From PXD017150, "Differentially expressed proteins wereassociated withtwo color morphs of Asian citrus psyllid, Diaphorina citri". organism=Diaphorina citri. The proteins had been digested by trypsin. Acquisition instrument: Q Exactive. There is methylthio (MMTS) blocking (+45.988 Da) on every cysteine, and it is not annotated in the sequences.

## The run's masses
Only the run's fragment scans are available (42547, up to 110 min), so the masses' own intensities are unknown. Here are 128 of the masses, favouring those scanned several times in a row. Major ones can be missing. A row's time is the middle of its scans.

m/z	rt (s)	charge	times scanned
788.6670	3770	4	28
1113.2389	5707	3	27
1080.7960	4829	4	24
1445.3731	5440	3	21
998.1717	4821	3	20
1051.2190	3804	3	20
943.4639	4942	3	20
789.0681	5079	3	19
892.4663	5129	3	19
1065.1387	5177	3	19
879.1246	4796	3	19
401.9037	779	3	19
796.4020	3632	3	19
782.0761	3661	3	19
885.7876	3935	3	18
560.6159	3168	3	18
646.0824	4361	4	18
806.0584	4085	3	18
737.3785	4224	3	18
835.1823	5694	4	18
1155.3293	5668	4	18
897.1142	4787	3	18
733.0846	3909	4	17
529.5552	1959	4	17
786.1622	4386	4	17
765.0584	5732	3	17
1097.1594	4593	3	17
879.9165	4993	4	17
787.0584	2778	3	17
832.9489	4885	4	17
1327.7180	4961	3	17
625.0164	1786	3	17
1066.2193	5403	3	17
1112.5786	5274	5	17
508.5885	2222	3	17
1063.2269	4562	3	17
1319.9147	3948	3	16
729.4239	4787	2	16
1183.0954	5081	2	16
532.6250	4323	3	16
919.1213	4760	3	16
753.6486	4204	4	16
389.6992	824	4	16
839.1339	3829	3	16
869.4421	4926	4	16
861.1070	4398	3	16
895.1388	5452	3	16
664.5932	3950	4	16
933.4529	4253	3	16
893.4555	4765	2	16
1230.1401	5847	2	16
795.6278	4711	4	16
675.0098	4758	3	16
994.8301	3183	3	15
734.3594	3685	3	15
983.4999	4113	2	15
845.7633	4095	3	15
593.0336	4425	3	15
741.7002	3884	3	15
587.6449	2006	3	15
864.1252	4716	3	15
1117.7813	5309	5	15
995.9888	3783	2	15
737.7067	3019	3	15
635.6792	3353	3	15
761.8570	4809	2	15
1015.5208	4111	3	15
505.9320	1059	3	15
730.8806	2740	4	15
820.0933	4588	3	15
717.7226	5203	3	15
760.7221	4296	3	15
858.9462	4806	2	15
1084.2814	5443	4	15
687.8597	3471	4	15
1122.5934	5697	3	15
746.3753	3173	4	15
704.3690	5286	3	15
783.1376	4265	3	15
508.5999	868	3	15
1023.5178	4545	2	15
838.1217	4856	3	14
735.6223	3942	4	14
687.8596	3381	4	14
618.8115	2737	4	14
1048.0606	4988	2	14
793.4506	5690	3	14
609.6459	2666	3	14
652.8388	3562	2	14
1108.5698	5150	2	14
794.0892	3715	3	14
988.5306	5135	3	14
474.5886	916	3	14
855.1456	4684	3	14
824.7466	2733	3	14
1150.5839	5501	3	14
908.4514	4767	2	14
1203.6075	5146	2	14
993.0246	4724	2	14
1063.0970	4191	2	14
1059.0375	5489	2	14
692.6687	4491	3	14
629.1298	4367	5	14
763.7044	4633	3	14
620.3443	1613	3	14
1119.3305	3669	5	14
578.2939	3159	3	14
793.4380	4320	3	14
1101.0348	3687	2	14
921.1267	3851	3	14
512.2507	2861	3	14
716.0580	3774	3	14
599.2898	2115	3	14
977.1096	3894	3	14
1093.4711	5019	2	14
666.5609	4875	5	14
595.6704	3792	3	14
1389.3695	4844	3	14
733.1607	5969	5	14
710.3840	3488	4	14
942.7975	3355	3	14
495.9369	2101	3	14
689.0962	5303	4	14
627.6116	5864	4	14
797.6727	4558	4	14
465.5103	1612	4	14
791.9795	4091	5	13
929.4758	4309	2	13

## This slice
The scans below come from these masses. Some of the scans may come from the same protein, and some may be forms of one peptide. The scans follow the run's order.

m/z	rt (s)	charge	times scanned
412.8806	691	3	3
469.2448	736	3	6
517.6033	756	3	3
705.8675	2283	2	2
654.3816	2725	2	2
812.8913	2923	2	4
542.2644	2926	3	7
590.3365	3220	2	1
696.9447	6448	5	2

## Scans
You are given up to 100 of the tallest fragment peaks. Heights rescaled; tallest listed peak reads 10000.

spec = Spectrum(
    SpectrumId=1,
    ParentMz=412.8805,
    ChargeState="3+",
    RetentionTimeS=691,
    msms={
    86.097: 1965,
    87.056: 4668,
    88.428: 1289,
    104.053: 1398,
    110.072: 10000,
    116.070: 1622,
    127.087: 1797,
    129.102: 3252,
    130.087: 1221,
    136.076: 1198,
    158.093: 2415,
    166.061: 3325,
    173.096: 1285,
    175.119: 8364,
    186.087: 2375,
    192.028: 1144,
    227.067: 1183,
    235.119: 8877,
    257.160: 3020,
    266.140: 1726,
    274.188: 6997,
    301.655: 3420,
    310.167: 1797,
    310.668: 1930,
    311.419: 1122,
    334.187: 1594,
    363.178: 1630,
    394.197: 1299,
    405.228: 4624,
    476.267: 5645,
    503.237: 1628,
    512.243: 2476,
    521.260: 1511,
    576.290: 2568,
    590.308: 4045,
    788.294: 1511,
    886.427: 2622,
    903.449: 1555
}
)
Assignments:
- imm. N, 87.056
- imm. M, 104.053
- imm. H, 110.072
- y1-NH3, 158.093
- y1, 175.119
- int NA, 186.087
- int PH, 235.119
- y2-NH3, 257.160
- y2, 274.188
- b3, 334.187
- int PHQ, 363.178
- y3, 405.228
- y4, 476.267
- y9-NH3²⁺, 512.243
- b5, 576.290
- y5, 590.308
- y8-NH3, 886.427
- y8, 903.449
Leading candidate: VPHQNANAMVR [very high]
Source protein: Chitinase-like protein EN03 (LOC103523836, A0A3Q0JKF3)

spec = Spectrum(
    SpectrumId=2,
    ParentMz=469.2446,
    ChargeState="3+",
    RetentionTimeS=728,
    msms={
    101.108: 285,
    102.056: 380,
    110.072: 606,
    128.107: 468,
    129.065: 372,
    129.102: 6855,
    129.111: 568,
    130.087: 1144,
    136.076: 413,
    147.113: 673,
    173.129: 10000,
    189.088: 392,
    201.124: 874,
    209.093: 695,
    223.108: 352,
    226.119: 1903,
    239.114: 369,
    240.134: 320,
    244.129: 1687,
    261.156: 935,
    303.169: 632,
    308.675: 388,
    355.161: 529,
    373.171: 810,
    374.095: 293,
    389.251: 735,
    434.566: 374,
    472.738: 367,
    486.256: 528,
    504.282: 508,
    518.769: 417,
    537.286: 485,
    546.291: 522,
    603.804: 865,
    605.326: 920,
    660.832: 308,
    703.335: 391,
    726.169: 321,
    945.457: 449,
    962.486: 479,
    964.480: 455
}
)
Assignments:
- imm. K, 101.108
- imm. E, 102.056
- y1-H2O, 129.102
- y1-NH3, 130.087
- y1, 147.113
- a2, 173.129
- b2, 201.124
- y2-NH3, 244.129
- y2, 261.156
- y5²⁺, 303.169
- int DKE-H2O, 355.161
- int DKE, 373.171
- y3, 389.251
- y8-H2O²⁺, 472.738
- int LDKE, 486.256
- y4, 504.282
- y5, 605.326
- y8-NH3, 945.457
- y8, 962.486
Leading candidate: SLDKELDTDKNK [very high]
Source protein: Chitinase-like protein EN03 (LOC103523836, A0A3Q0JKF3)

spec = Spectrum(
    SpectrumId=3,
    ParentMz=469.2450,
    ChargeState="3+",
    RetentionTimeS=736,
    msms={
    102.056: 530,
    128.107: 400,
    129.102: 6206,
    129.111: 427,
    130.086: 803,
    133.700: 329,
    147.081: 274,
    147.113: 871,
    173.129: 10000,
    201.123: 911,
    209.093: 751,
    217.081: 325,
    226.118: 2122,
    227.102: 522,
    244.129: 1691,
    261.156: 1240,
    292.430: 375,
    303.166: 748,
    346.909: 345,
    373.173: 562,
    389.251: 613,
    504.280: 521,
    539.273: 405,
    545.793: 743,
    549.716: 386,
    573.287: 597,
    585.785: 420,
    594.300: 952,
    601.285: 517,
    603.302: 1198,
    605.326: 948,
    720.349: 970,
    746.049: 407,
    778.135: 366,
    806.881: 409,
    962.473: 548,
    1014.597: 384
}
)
Same precursor as scan 2 and at about the same time. Recurring here: scan 2's b2, y1, y2, y3, y4, y5, y5²⁺ and y8.
Assignments:
- imm. E, 102.056
- y1-H2O, 129.102
- y1-NH3, 130.086
- y1, 147.113
- a2, 173.129
- b2, 201.123
- int DT, 217.081
- y2-NH3, 244.129
- y2, 261.156
- y5²⁺, 303.166
- int DKE, 373.173
- y3, 389.251
- y4, 504.280
- y9²⁺, 545.793
- b5, 573.287
- y10-H2O²⁺, 594.300
- y10²⁺, 603.302
- y5, 605.326
- y6, 720.349
- y8, 962.473
Leading candidate: SLDKELDTDKNK [very high]
Source protein: Chitinase-like protein EN03 (LOC103523836, A0A3Q0JKF3)

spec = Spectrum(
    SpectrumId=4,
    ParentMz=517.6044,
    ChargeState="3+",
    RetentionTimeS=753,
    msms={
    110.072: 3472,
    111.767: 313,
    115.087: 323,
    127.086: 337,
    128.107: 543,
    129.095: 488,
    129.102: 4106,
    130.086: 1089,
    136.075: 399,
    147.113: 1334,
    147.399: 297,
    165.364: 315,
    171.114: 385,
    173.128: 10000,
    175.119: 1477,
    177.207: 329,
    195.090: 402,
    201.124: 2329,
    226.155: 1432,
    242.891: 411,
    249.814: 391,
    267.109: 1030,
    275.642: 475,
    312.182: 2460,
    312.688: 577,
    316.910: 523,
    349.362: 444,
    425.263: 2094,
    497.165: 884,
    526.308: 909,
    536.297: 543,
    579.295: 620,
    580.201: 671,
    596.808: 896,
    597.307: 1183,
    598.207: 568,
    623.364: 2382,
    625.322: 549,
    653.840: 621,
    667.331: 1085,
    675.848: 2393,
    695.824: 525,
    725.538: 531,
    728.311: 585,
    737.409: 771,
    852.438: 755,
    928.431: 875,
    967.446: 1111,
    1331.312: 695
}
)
Assignments:
- imm. H, 110.072
- a2, 173.128
- y1, 175.119
- b2, 201.124
- int PK, 226.155
- y2, 312.182
- y3, 425.263
- y4, 526.308
- y10²⁺, 596.808
- y10²⁺ isotope, 597.307
- y5, 623.364
- y11²⁺, 625.322
- y12-NH3²⁺, 667.331
- y12²⁺, 675.848
- y6, 737.409
- y7, 852.438
- b9, 928.431
- y8, 967.446
Leading candidate: TVTGPKDDNPTLHR [very high]
Source protein: Chitinase-like protein EN03 (LOC103523836, A0A3Q0JKF3)

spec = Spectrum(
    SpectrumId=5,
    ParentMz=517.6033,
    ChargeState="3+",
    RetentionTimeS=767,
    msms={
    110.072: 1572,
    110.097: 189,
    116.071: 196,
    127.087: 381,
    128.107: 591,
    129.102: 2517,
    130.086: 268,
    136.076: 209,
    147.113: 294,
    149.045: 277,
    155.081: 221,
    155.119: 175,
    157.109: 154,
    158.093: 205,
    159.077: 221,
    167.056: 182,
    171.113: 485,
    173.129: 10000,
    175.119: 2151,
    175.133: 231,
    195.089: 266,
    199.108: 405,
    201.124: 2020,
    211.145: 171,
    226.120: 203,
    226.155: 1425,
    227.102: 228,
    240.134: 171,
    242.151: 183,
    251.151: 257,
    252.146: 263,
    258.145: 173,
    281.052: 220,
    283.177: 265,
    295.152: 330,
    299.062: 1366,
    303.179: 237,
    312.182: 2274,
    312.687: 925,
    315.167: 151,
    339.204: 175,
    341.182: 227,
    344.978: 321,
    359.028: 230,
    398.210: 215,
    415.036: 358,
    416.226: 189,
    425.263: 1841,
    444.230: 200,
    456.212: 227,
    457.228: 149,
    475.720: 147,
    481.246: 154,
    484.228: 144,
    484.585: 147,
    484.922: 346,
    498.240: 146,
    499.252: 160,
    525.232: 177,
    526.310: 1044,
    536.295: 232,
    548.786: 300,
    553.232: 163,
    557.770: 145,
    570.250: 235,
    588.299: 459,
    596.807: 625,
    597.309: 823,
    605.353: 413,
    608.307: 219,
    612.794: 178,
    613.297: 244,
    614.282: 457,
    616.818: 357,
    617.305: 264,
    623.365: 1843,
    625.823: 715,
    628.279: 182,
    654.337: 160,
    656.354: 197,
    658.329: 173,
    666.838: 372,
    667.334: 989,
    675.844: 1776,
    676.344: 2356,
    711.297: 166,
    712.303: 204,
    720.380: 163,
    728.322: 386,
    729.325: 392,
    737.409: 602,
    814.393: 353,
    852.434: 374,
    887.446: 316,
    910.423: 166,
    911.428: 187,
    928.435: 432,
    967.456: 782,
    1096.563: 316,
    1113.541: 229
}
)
The same precursor as scan 4 and at about the same time. Recurring here: scan 4's y3, y4, y5, y6, y7, y8, y10²⁺ and y12²⁺.
Assignments:
- imm. H, 110.072
- int GP-CO, 127.087
- int GP, 155.081
- y1-H2O, 157.109
- y1-NH3, 158.093
- int TG, 159.077
- int PT-CO, 171.113
- a2, 173.129
- y1, 175.119
- int PT, 199.108
- b2, 201.124
- int PK, 226.155
- int VTG-H2O, 240.134
- int LH, 251.151
- int VTG, 258.145
- int GPK, 283.177
- y2-NH3, 295.152
- y5-H2O²⁺, 303.179
- y2, 312.182
- b4-H2O, 341.182
- y3, 425.263
- b9-NH3²⁺, 456.212
- y8-NH3²⁺, 475.720
- y8²⁺, 484.228
- y4, 526.310
- int PKDDN, 570.250
- y10-NH3²⁺, 588.299
- y10²⁺, 596.807
- y10²⁺ isotope, 597.309
- y5-H2O, 605.353
- y5, 623.365
- y12-H2O²⁺, 666.838
- y12-NH3²⁺, 667.334
- y12²⁺, 675.844
- y12²⁺ isotope, 676.344
- y6-NH3, 720.380
- y6, 737.409
- b8, 814.393
- y7, 852.434
- b9-H2O, 910.423
- b9-H2O isotope, 911.428
- b9, 928.435
- y8, 967.456
Leading candidate: TVTGPKDDNPTLHR [very high]
Source protein: Chitinase-like protein EN03 (LOC103523836, A0A3Q0JKF3)

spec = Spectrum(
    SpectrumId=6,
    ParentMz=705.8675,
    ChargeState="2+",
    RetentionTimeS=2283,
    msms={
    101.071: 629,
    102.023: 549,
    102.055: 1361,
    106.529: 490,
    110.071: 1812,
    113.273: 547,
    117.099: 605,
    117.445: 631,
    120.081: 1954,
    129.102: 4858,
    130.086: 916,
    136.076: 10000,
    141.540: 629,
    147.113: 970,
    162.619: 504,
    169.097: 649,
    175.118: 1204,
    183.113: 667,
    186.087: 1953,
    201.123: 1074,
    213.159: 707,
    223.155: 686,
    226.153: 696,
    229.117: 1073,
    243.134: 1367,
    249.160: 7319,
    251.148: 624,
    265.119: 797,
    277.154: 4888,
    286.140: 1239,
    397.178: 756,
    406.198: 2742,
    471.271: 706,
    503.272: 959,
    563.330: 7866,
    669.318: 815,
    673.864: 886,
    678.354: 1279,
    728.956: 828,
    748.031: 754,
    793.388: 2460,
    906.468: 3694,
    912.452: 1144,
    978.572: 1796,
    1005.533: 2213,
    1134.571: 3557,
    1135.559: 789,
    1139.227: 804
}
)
Assignments:
- imm. E, 102.055
- imm. Y, 136.076
- y1, 175.118
- int EV-CO, 201.123
- int VL, 213.159
- int PK, 226.153
- int EV, 229.117
- int LE, 243.134
- a2, 249.160
- b2, 277.154
- b3, 406.198
- y8²⁺, 503.272
- y4, 563.330
- y5, 678.354
- y6, 793.388
- y7, 906.468
- y8, 1005.533
- y9, 1134.571
Leading candidate: YLEVLDDPKYR [very high]
Source protein: Chitinase-like protein EN03 (LOC103523836, A0A3Q0JKF3)

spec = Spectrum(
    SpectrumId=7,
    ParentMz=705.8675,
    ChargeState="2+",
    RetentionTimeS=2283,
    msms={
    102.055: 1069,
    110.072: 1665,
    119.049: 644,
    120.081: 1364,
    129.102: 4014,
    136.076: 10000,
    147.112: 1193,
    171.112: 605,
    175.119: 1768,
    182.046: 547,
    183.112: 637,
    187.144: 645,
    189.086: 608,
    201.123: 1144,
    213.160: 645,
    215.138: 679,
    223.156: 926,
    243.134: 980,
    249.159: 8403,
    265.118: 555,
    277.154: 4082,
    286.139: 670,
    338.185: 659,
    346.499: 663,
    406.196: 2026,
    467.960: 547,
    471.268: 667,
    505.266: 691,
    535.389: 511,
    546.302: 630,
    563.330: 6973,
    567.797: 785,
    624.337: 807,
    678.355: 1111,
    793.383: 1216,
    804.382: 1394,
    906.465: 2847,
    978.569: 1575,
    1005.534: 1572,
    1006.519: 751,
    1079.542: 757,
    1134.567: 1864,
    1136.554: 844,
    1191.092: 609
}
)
Same precursor as scan 6 and at about the same time. Shared peaks include that scan's b3, y1, y4, y5, y6, y7, y8 and y9.
Assignments:
- imm. E, 102.055
- imm. Y, 136.076
- y1, 175.119
- int VL, 213.160
- int LE-CO, 215.138
- int LE, 243.134
- a2, 249.159
- b2, 277.154
- y2, 338.185
- b3, 406.196
- b4, 505.266
- y4-NH3, 546.302
- y4, 563.330
- y9²⁺, 567.797
- y10²⁺, 624.337
- y5, 678.355
- y6, 793.383
- y7, 906.465
- y8, 1005.534
- y9, 1134.567
Leading candidate: YLEVLDDPKYR [very high]
Source protein: Chitinase-like protein EN03 (LOC103523836, A0A3Q0JKF3)

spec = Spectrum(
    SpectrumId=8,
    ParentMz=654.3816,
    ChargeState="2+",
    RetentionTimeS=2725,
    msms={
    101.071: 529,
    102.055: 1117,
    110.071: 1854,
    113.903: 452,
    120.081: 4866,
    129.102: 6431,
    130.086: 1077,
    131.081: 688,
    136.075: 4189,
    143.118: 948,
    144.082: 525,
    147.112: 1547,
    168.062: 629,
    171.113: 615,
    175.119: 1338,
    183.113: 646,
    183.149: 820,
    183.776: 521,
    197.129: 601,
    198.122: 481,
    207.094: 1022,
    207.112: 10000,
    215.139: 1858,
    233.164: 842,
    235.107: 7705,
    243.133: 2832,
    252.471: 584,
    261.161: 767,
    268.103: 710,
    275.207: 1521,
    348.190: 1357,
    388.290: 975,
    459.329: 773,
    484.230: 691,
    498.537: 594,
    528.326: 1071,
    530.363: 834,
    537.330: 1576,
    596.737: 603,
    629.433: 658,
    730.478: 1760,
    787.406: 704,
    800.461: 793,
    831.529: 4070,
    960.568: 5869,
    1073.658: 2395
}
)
Assignments:
- imm. E, 102.055
- imm. F, 120.081
- y1-H2O, 129.102
- y1-NH3, 130.086
- int VA-CO, 143.118
- y1, 147.112
- int VA, 171.113
- a2, 207.112
- int IE-CO, 215.139
- int FI-CO, 233.164
- b2, 235.107
- int IE, 243.133
- int FI, 261.161
- y2, 275.207
- b3, 348.190
- y3, 388.290
- y4, 459.329
- y10-H2O²⁺, 528.326
- y5, 530.363
- y10²⁺, 537.330
- y6, 629.433
- y7, 730.478
- y8, 831.529
- y9, 960.568
- y10, 1073.658
Leading candidate: SFIETTVAALKK [very high]
Source protein: Chitinase-like protein EN03 (LOC103523836, A0A3Q0JKF3)

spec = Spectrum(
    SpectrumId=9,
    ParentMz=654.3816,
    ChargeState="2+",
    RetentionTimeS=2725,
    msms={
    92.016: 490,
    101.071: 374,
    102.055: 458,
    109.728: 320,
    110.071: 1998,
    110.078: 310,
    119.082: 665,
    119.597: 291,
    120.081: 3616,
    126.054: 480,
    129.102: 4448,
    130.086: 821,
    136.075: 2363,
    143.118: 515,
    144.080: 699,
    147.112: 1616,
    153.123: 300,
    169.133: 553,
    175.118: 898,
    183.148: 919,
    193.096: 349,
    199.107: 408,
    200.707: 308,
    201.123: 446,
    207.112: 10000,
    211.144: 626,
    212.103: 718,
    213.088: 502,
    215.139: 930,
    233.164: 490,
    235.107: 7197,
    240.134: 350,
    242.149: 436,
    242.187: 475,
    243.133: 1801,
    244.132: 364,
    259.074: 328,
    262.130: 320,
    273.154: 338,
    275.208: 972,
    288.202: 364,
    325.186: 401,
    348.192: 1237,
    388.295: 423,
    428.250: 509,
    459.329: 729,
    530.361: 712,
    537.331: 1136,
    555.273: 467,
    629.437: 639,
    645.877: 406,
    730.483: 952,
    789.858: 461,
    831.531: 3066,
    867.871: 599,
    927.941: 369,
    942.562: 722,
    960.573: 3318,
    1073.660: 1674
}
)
The same precursor as scan 8 and at about the same time. Shared peaks include scan 8's y4, y5, y6, y7, y8, y9, y10 and y10²⁺.
Assignments:
- imm. E, 102.055
- imm. F, 120.081
- y1-H2O, 129.102
- y1-NH3, 130.086
- y1, 147.112
- int TV, 201.123
- a2, 207.112
- int IE-CO, 215.139
- b2, 235.107
- int VAA, 242.149
- int LK, 242.187
- int IE, 243.133
- y2, 275.208
- b3, 348.192
- y3, 388.295
- y4, 459.329
- y5, 530.361
- y10²⁺, 537.331
- y6, 629.437
- y7, 730.483
- y8, 831.531
- y9-H2O, 942.562
- y9, 960.573
- y10, 1073.660
Leading candidate: SFIETTVAALKK [very high]
Source protein: Chitinase-like protein EN03 (LOC103523836, A0A3Q0JKF3)

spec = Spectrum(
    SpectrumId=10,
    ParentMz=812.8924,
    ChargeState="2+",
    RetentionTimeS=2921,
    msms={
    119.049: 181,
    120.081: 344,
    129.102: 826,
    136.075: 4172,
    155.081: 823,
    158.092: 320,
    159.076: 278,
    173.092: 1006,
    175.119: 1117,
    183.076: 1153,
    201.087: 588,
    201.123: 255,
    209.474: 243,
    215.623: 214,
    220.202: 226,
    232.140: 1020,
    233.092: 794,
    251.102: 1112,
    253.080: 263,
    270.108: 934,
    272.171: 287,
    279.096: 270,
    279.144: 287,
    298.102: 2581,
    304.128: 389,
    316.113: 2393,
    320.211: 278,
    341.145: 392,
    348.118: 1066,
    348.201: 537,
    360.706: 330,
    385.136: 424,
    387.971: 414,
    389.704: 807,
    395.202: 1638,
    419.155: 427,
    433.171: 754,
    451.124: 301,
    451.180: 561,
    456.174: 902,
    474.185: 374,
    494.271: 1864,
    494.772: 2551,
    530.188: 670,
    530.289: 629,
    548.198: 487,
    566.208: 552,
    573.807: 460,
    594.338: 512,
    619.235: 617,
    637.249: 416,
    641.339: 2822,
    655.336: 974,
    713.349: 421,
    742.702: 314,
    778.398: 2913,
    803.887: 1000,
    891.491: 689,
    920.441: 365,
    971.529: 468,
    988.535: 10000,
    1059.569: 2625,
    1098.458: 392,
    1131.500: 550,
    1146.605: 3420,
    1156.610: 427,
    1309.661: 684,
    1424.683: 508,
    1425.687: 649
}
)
Assignments:
- imm. F, 120.081
- imm. Y, 136.075
- y1-NH3, 158.092
- int SA, 159.076
- a2, 173.092
- y1, 175.119
- b2-H2O, 183.076
- b2, 201.087
- y2, 232.140
- int YS-H2O, 233.092
- int YS, 251.102
- int DY, 279.096
- b3-H2O, 298.102
- b3, 316.113
- int PLH, 348.201
- y3, 395.202
- y4, 494.271
- y8²⁺, 494.772
- y9²⁺, 530.289
- b5-H2O, 548.198
- b5, 566.208
- y10²⁺, 573.807
- int PLHFV, 594.338
- b6-H2O, 619.235
- b6, 637.249
- y5, 641.339
- y11²⁺, 655.336
- y6, 778.398
- precursor-H2O²⁺, 803.887
- y7, 891.491
- y8, 988.535
- y9, 1059.569
- b10, 1131.500
- y10, 1146.605
- y11, 1309.661
- y12, 1424.683
- y12 isotope, 1425.687
Leading candidate: EADYSAPLHFVYGR [very high]
Source protein: Chitinase-like protein EN03 (LOC103523836, A0A3Q0JKF3)

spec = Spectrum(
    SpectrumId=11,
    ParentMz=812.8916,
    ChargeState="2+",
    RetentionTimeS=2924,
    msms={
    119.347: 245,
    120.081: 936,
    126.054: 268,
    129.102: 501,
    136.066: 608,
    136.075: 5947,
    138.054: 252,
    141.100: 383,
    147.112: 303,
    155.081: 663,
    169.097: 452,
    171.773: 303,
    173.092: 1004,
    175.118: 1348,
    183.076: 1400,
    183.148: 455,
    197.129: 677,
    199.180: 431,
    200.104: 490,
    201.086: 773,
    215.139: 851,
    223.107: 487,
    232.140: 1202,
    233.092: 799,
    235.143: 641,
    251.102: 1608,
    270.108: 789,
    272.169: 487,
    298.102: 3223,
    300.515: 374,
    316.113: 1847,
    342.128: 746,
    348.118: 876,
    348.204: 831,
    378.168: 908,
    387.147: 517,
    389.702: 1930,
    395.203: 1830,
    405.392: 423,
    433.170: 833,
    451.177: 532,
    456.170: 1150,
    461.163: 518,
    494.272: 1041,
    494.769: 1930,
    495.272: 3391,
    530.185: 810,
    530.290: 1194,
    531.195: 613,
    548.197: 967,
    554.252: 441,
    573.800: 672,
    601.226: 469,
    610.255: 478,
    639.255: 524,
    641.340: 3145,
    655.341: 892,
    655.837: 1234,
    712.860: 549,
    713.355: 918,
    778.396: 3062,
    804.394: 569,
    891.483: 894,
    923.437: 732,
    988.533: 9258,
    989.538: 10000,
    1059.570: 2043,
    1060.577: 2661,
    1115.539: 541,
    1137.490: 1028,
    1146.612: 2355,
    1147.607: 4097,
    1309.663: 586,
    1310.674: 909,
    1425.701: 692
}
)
Same precursor as scan 10 and at about the same time. Shared peaks include scan 10's y8, y8²⁺, y9, y9²⁺, y10, y10²⁺, y11 and y11²⁺.
Assignments:
- imm. F, 120.081
- imm. Y, 136.075
- int AP-CO, 141.100
- int AP, 169.097
- a2, 173.092
- y1, 175.118
- b2-H2O, 183.076
- b2, 201.086
- int YS-CO, 223.107
- y2, 232.140
- int YS-H2O, 233.092
- int YS, 251.102
- b3-H2O, 298.102
- b3, 316.113
- int PLH, 348.204
- y3, 395.203
- b4-H2O, 461.163
- y4, 494.272
- y8²⁺, 494.769
- int PLHF, 495.272
- y9²⁺, 530.290
- b5-H2O, 548.197
- y10²⁺, 573.800
- y5, 641.340
- y11²⁺, 655.341
- y11²⁺ isotope, 655.837
- y12²⁺, 712.860
- y12²⁺ isotope, 713.355
- y6, 778.396
- y7, 891.483
- y8, 988.533
- y8 isotope, 989.538
- y9, 1059.570
- y9 isotope, 1060.577
- y10, 1146.612
- y11, 1309.663
- y11 isotope, 1310.674
Leading candidate: EADYSAPLHFVYGR [very high]
Source protein: Chitinase-like protein EN03 (LOC103523836, A0A3Q0JKF3)

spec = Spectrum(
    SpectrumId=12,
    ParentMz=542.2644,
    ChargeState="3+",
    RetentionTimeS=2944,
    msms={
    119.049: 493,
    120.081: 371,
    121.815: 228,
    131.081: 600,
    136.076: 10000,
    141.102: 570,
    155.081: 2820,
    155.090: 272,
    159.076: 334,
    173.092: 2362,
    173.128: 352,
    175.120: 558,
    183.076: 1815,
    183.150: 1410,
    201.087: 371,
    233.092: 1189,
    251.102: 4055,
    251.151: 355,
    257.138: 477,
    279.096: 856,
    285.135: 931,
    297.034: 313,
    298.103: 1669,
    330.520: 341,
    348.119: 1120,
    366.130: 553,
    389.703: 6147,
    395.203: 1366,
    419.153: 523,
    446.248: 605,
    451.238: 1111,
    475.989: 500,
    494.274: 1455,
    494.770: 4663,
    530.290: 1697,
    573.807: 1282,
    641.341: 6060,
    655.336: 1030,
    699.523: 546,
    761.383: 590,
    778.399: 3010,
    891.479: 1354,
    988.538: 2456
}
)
Same neutral mass as scan 10, at another charge and at about the same time. The peaks in common include scan 10's y5, y6, y7, y8, y8²⁺, y9²⁺, y10²⁺ and y11²⁺.
Assignments:
- imm. F, 120.081
- int SA-CO, 131.081
- imm. Y, 136.076
- int SA, 159.076
- a2, 173.092
- y1, 175.120
- b2-H2O, 183.076
- b2, 201.087
- int YS-H2O, 233.092
- int YS, 251.102
- int LH, 251.151
- int HF-CO, 257.138
- int DY, 279.096
- int HF, 285.135
- b3-H2O, 298.103
- int DYS-H2O, 348.119
- int DYS, 366.130
- y6²⁺, 389.703
- y3, 395.203
- y7²⁺, 446.248
- y4, 494.274
- y8²⁺, 494.770
- y9²⁺, 530.290
- y10²⁺, 573.807
- y5, 641.341
- y11²⁺, 655.336
- y6-NH3, 761.383
- y6, 778.399
- y7, 891.479
- y8, 988.538
Leading candidate: EADYSAPLHFVYGR [very high]
Source protein: Chitinase-like protein EN03 (LOC103523836, A0A3Q0JKF3)

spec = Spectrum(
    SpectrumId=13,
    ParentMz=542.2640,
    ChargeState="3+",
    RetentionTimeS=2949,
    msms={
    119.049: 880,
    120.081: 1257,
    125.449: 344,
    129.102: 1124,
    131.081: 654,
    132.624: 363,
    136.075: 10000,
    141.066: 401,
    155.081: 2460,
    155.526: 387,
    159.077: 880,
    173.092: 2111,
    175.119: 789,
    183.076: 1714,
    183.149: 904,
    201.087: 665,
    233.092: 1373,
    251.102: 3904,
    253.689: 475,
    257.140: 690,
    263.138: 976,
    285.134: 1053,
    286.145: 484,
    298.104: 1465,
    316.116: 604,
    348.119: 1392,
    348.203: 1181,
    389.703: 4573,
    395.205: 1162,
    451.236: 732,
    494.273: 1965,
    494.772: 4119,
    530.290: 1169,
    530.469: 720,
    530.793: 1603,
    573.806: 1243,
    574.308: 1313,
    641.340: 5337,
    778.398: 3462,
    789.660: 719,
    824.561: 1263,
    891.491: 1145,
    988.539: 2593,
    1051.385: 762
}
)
Same neutral mass as scan 10, at another charge and at about the same time. Recurring here: that scan's y4, y5, y6, y7, y8, y8²⁺, y9²⁺ and y10²⁺.
Assignments:
- imm. F, 120.081
- int SA-CO, 131.081
- imm. Y, 136.075
- int SA-H2O, 141.066
- int SA, 159.077
- a2, 173.092
- y1, 175.119
- b2-H2O, 183.076
- b2, 201.087
- int YS-H2O, 233.092
- int YS, 251.102
- int HF-CO, 257.140
- int VY, 263.138
- int HF, 285.134
- b3-H2O, 298.104
- b3, 316.116
- int PLH, 348.203
- y6²⁺, 389.703
- y3, 395.205
- y4, 494.273
- y8²⁺, 494.772
- y9²⁺, 530.290
- y10²⁺, 573.806
- y10²⁺ isotope, 574.308
- y5, 641.340
- y6, 778.398
- y7, 891.491
- y8, 988.539
Leading candidate: EADYSAPLHFVYGR [very high]
Source protein: Chitinase-like protein EN03 (LOC103523836, A0A3Q0JKF3)

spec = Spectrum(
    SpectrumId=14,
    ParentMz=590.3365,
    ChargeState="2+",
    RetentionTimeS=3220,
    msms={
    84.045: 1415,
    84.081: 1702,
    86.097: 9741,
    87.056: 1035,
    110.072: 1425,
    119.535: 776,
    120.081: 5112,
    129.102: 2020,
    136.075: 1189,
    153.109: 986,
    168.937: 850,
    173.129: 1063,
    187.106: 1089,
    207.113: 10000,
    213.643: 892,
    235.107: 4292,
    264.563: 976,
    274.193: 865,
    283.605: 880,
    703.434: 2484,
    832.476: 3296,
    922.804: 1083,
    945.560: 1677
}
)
Compared with scan 8, this peptide measures about 128.09 Da lighter. Recurring here: that scan's b2. Shifted by that mass: scan 8's y8 to 703.434 (y7 here), y9 to 832.476 (y8 here), y10 to 945.560 (y9 here).
Assignments:
- imm. E-H2O, 84.045
- imm. K-NH3, 84.081
- imm. L/I, 86.097
- imm. F, 120.081
- y1-H2O, 129.102
- a2, 207.113
- b2, 235.107
- y7, 703.434
- y8, 832.476
- y9, 945.560
Leading candidate: SFIETTVAALK [high]
Source protein: Chitinase-like protein EN03 (LOC103523836, A0A3Q0JKF3)

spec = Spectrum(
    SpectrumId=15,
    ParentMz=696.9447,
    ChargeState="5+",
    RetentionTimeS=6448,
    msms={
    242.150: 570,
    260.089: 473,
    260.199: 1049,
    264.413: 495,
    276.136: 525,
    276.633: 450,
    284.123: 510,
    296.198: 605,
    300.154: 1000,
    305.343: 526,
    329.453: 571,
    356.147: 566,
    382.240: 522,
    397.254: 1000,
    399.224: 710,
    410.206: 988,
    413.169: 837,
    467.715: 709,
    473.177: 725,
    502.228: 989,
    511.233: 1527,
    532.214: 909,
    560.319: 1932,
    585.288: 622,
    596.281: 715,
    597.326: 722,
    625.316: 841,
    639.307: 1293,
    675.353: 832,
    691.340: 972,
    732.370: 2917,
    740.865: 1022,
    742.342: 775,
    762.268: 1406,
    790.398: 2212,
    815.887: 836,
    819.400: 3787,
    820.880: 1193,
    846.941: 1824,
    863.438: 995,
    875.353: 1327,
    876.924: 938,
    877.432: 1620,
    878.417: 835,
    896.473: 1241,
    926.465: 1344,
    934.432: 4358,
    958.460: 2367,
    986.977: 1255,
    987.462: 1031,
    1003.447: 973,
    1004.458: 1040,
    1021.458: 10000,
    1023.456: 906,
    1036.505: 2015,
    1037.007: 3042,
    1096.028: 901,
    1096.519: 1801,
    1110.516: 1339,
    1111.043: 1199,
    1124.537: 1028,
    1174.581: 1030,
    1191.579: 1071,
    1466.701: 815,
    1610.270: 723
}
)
Assignments:
- int AGI, 242.150
- int DSG, 260.089
- y2, 260.199
- int GFA, 276.136
- int GPE, 284.123
- int PEE, 356.147
- y3, 397.254
- y7²⁺, 410.206
- int GPEE, 413.169
- y8²⁺, 467.715
- int GDYH, 473.177
- y9-H2O²⁺, 502.228
- y9²⁺, 511.233
- y4, 560.319
- y11²⁺, 596.281
- a6, 597.326
- b6, 625.316
- y5, 675.353
- b19³⁺, 691.340
- y6, 732.370
- y7, 819.400
- b16²⁺, 876.924
- b16²⁺ isotope, 877.432
- b17²⁺, 926.465
- y8, 934.432
- y9-H2O, 1003.447
- y9-H2O isotope, 1004.458
- y9, 1021.458
- b19²⁺, 1036.505
- b19²⁺ isotope, 1037.007
- y11, 1191.579
- y14, 1466.701
Leading candidate: VGPEELKPALSMCTHLVYGFAGISDSGDYHIK [high]
Source protein: Chitinase-like protein EN03 (LOC103523836, A0A3Q0JKF3)

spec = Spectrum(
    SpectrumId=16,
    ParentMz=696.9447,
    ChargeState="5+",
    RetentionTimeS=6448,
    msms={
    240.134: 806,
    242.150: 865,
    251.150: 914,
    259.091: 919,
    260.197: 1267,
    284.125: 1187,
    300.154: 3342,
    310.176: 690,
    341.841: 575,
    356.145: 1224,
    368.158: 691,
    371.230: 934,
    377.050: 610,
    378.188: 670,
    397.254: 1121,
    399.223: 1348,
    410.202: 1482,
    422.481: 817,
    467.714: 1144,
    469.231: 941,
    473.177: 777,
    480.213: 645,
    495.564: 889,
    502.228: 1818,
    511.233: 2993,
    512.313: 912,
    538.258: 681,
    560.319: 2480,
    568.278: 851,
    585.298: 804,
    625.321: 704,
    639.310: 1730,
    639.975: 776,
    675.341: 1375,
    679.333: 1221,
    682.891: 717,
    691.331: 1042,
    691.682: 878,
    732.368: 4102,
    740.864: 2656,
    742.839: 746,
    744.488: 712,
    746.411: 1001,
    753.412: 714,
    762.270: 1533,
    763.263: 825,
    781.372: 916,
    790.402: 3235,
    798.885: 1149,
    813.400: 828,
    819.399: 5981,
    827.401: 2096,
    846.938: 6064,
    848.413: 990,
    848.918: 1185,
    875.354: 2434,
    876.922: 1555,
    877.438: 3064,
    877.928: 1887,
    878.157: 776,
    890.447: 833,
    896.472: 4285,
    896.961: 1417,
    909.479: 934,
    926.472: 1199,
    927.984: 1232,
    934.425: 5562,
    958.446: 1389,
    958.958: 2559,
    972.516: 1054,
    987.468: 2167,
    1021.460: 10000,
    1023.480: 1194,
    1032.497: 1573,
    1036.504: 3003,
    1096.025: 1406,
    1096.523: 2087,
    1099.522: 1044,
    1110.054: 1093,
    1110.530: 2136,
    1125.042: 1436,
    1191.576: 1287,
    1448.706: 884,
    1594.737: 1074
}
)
The same precursor as scan 15 and at about the same time. Shared peaks include scan 15's y6, y7, y7²⁺, y8, y8²⁺, y9, y9²⁺ and y11.
Assignments:
- int AGI, 242.150
- y2, 260.197
- int GPE, 284.125
- int PEE, 356.145
- int YGF, 368.158
- int ELK, 371.230
- y3, 397.254
- y7²⁺, 410.202
- y8²⁺, 467.714
- int PEEL, 469.231
- int GDYH, 473.177
- y9-H2O²⁺, 502.228
- y9²⁺, 511.233
- y4, 560.319
- b6, 625.321
- y5, 675.341
- b19³⁺, 691.331
- y6, 732.368
- b14-H2O²⁺, 742.839
- b7, 753.412
- y7, 819.399
- b16²⁺, 876.922
- b17²⁺, 926.472
- y8, 934.425
- y9, 1021.460
- b19²⁺, 1036.504
- b20²⁺, 1110.054
- y11, 1191.576
Leading candidate: VGPEELKPALSMCTHLVYGFAGISDSGDYHIK [high]
Source protein: Chitinase-like protein EN03 (LOC103523836, A0A3Q0JKF3)

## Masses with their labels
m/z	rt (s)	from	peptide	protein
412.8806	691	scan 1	VPHQNANAMVR	Chitinase-like protein EN03 (A0A3Q0JKF3)
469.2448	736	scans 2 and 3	SLDKELDTDKNK	Chitinase-like protein EN03 (A0A3Q0JKF3)
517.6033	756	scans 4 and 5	TVTGPKDDNPTLHR	Chitinase-like protein EN03 (A0A3Q0JKF3)
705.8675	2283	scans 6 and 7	YLEVLDDPKYR	Chitinase-like protein EN03 (A0A3Q0JKF3)
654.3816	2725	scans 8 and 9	SFIETTVAALKK	Chitinase-like protein EN03 (A0A3Q0JKF3)
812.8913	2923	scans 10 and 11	EADYSAPLHFVYGR	Chitinase-like protein EN03 (A0A3Q0JKF3)
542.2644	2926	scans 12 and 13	EADYSAPLHFVYGR	Chitinase-like protein EN03 (A0A3Q0JKF3)
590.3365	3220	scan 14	SFIETTVAALK	Chitinase-like protein EN03 (A0A3Q0JKF3)
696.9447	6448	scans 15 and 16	VGPEELKPALSMCTHLVYGFAGISDSGDYHIK	Chitinase-like protein EN03 (A0A3Q0JKF3)

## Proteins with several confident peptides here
- Scans 1, 2, 3, 4, 5, 6, 7, 8, 9, 10, 11, 12, 13, 14, 15 and 16: 8 peptides of Chitinase-like protein EN03 (LOC103523836, A0A3Q0JKF3). These scans cover residues 40-83, 119-129, 131-142, 176-189 and 252-276 of its 436 residues.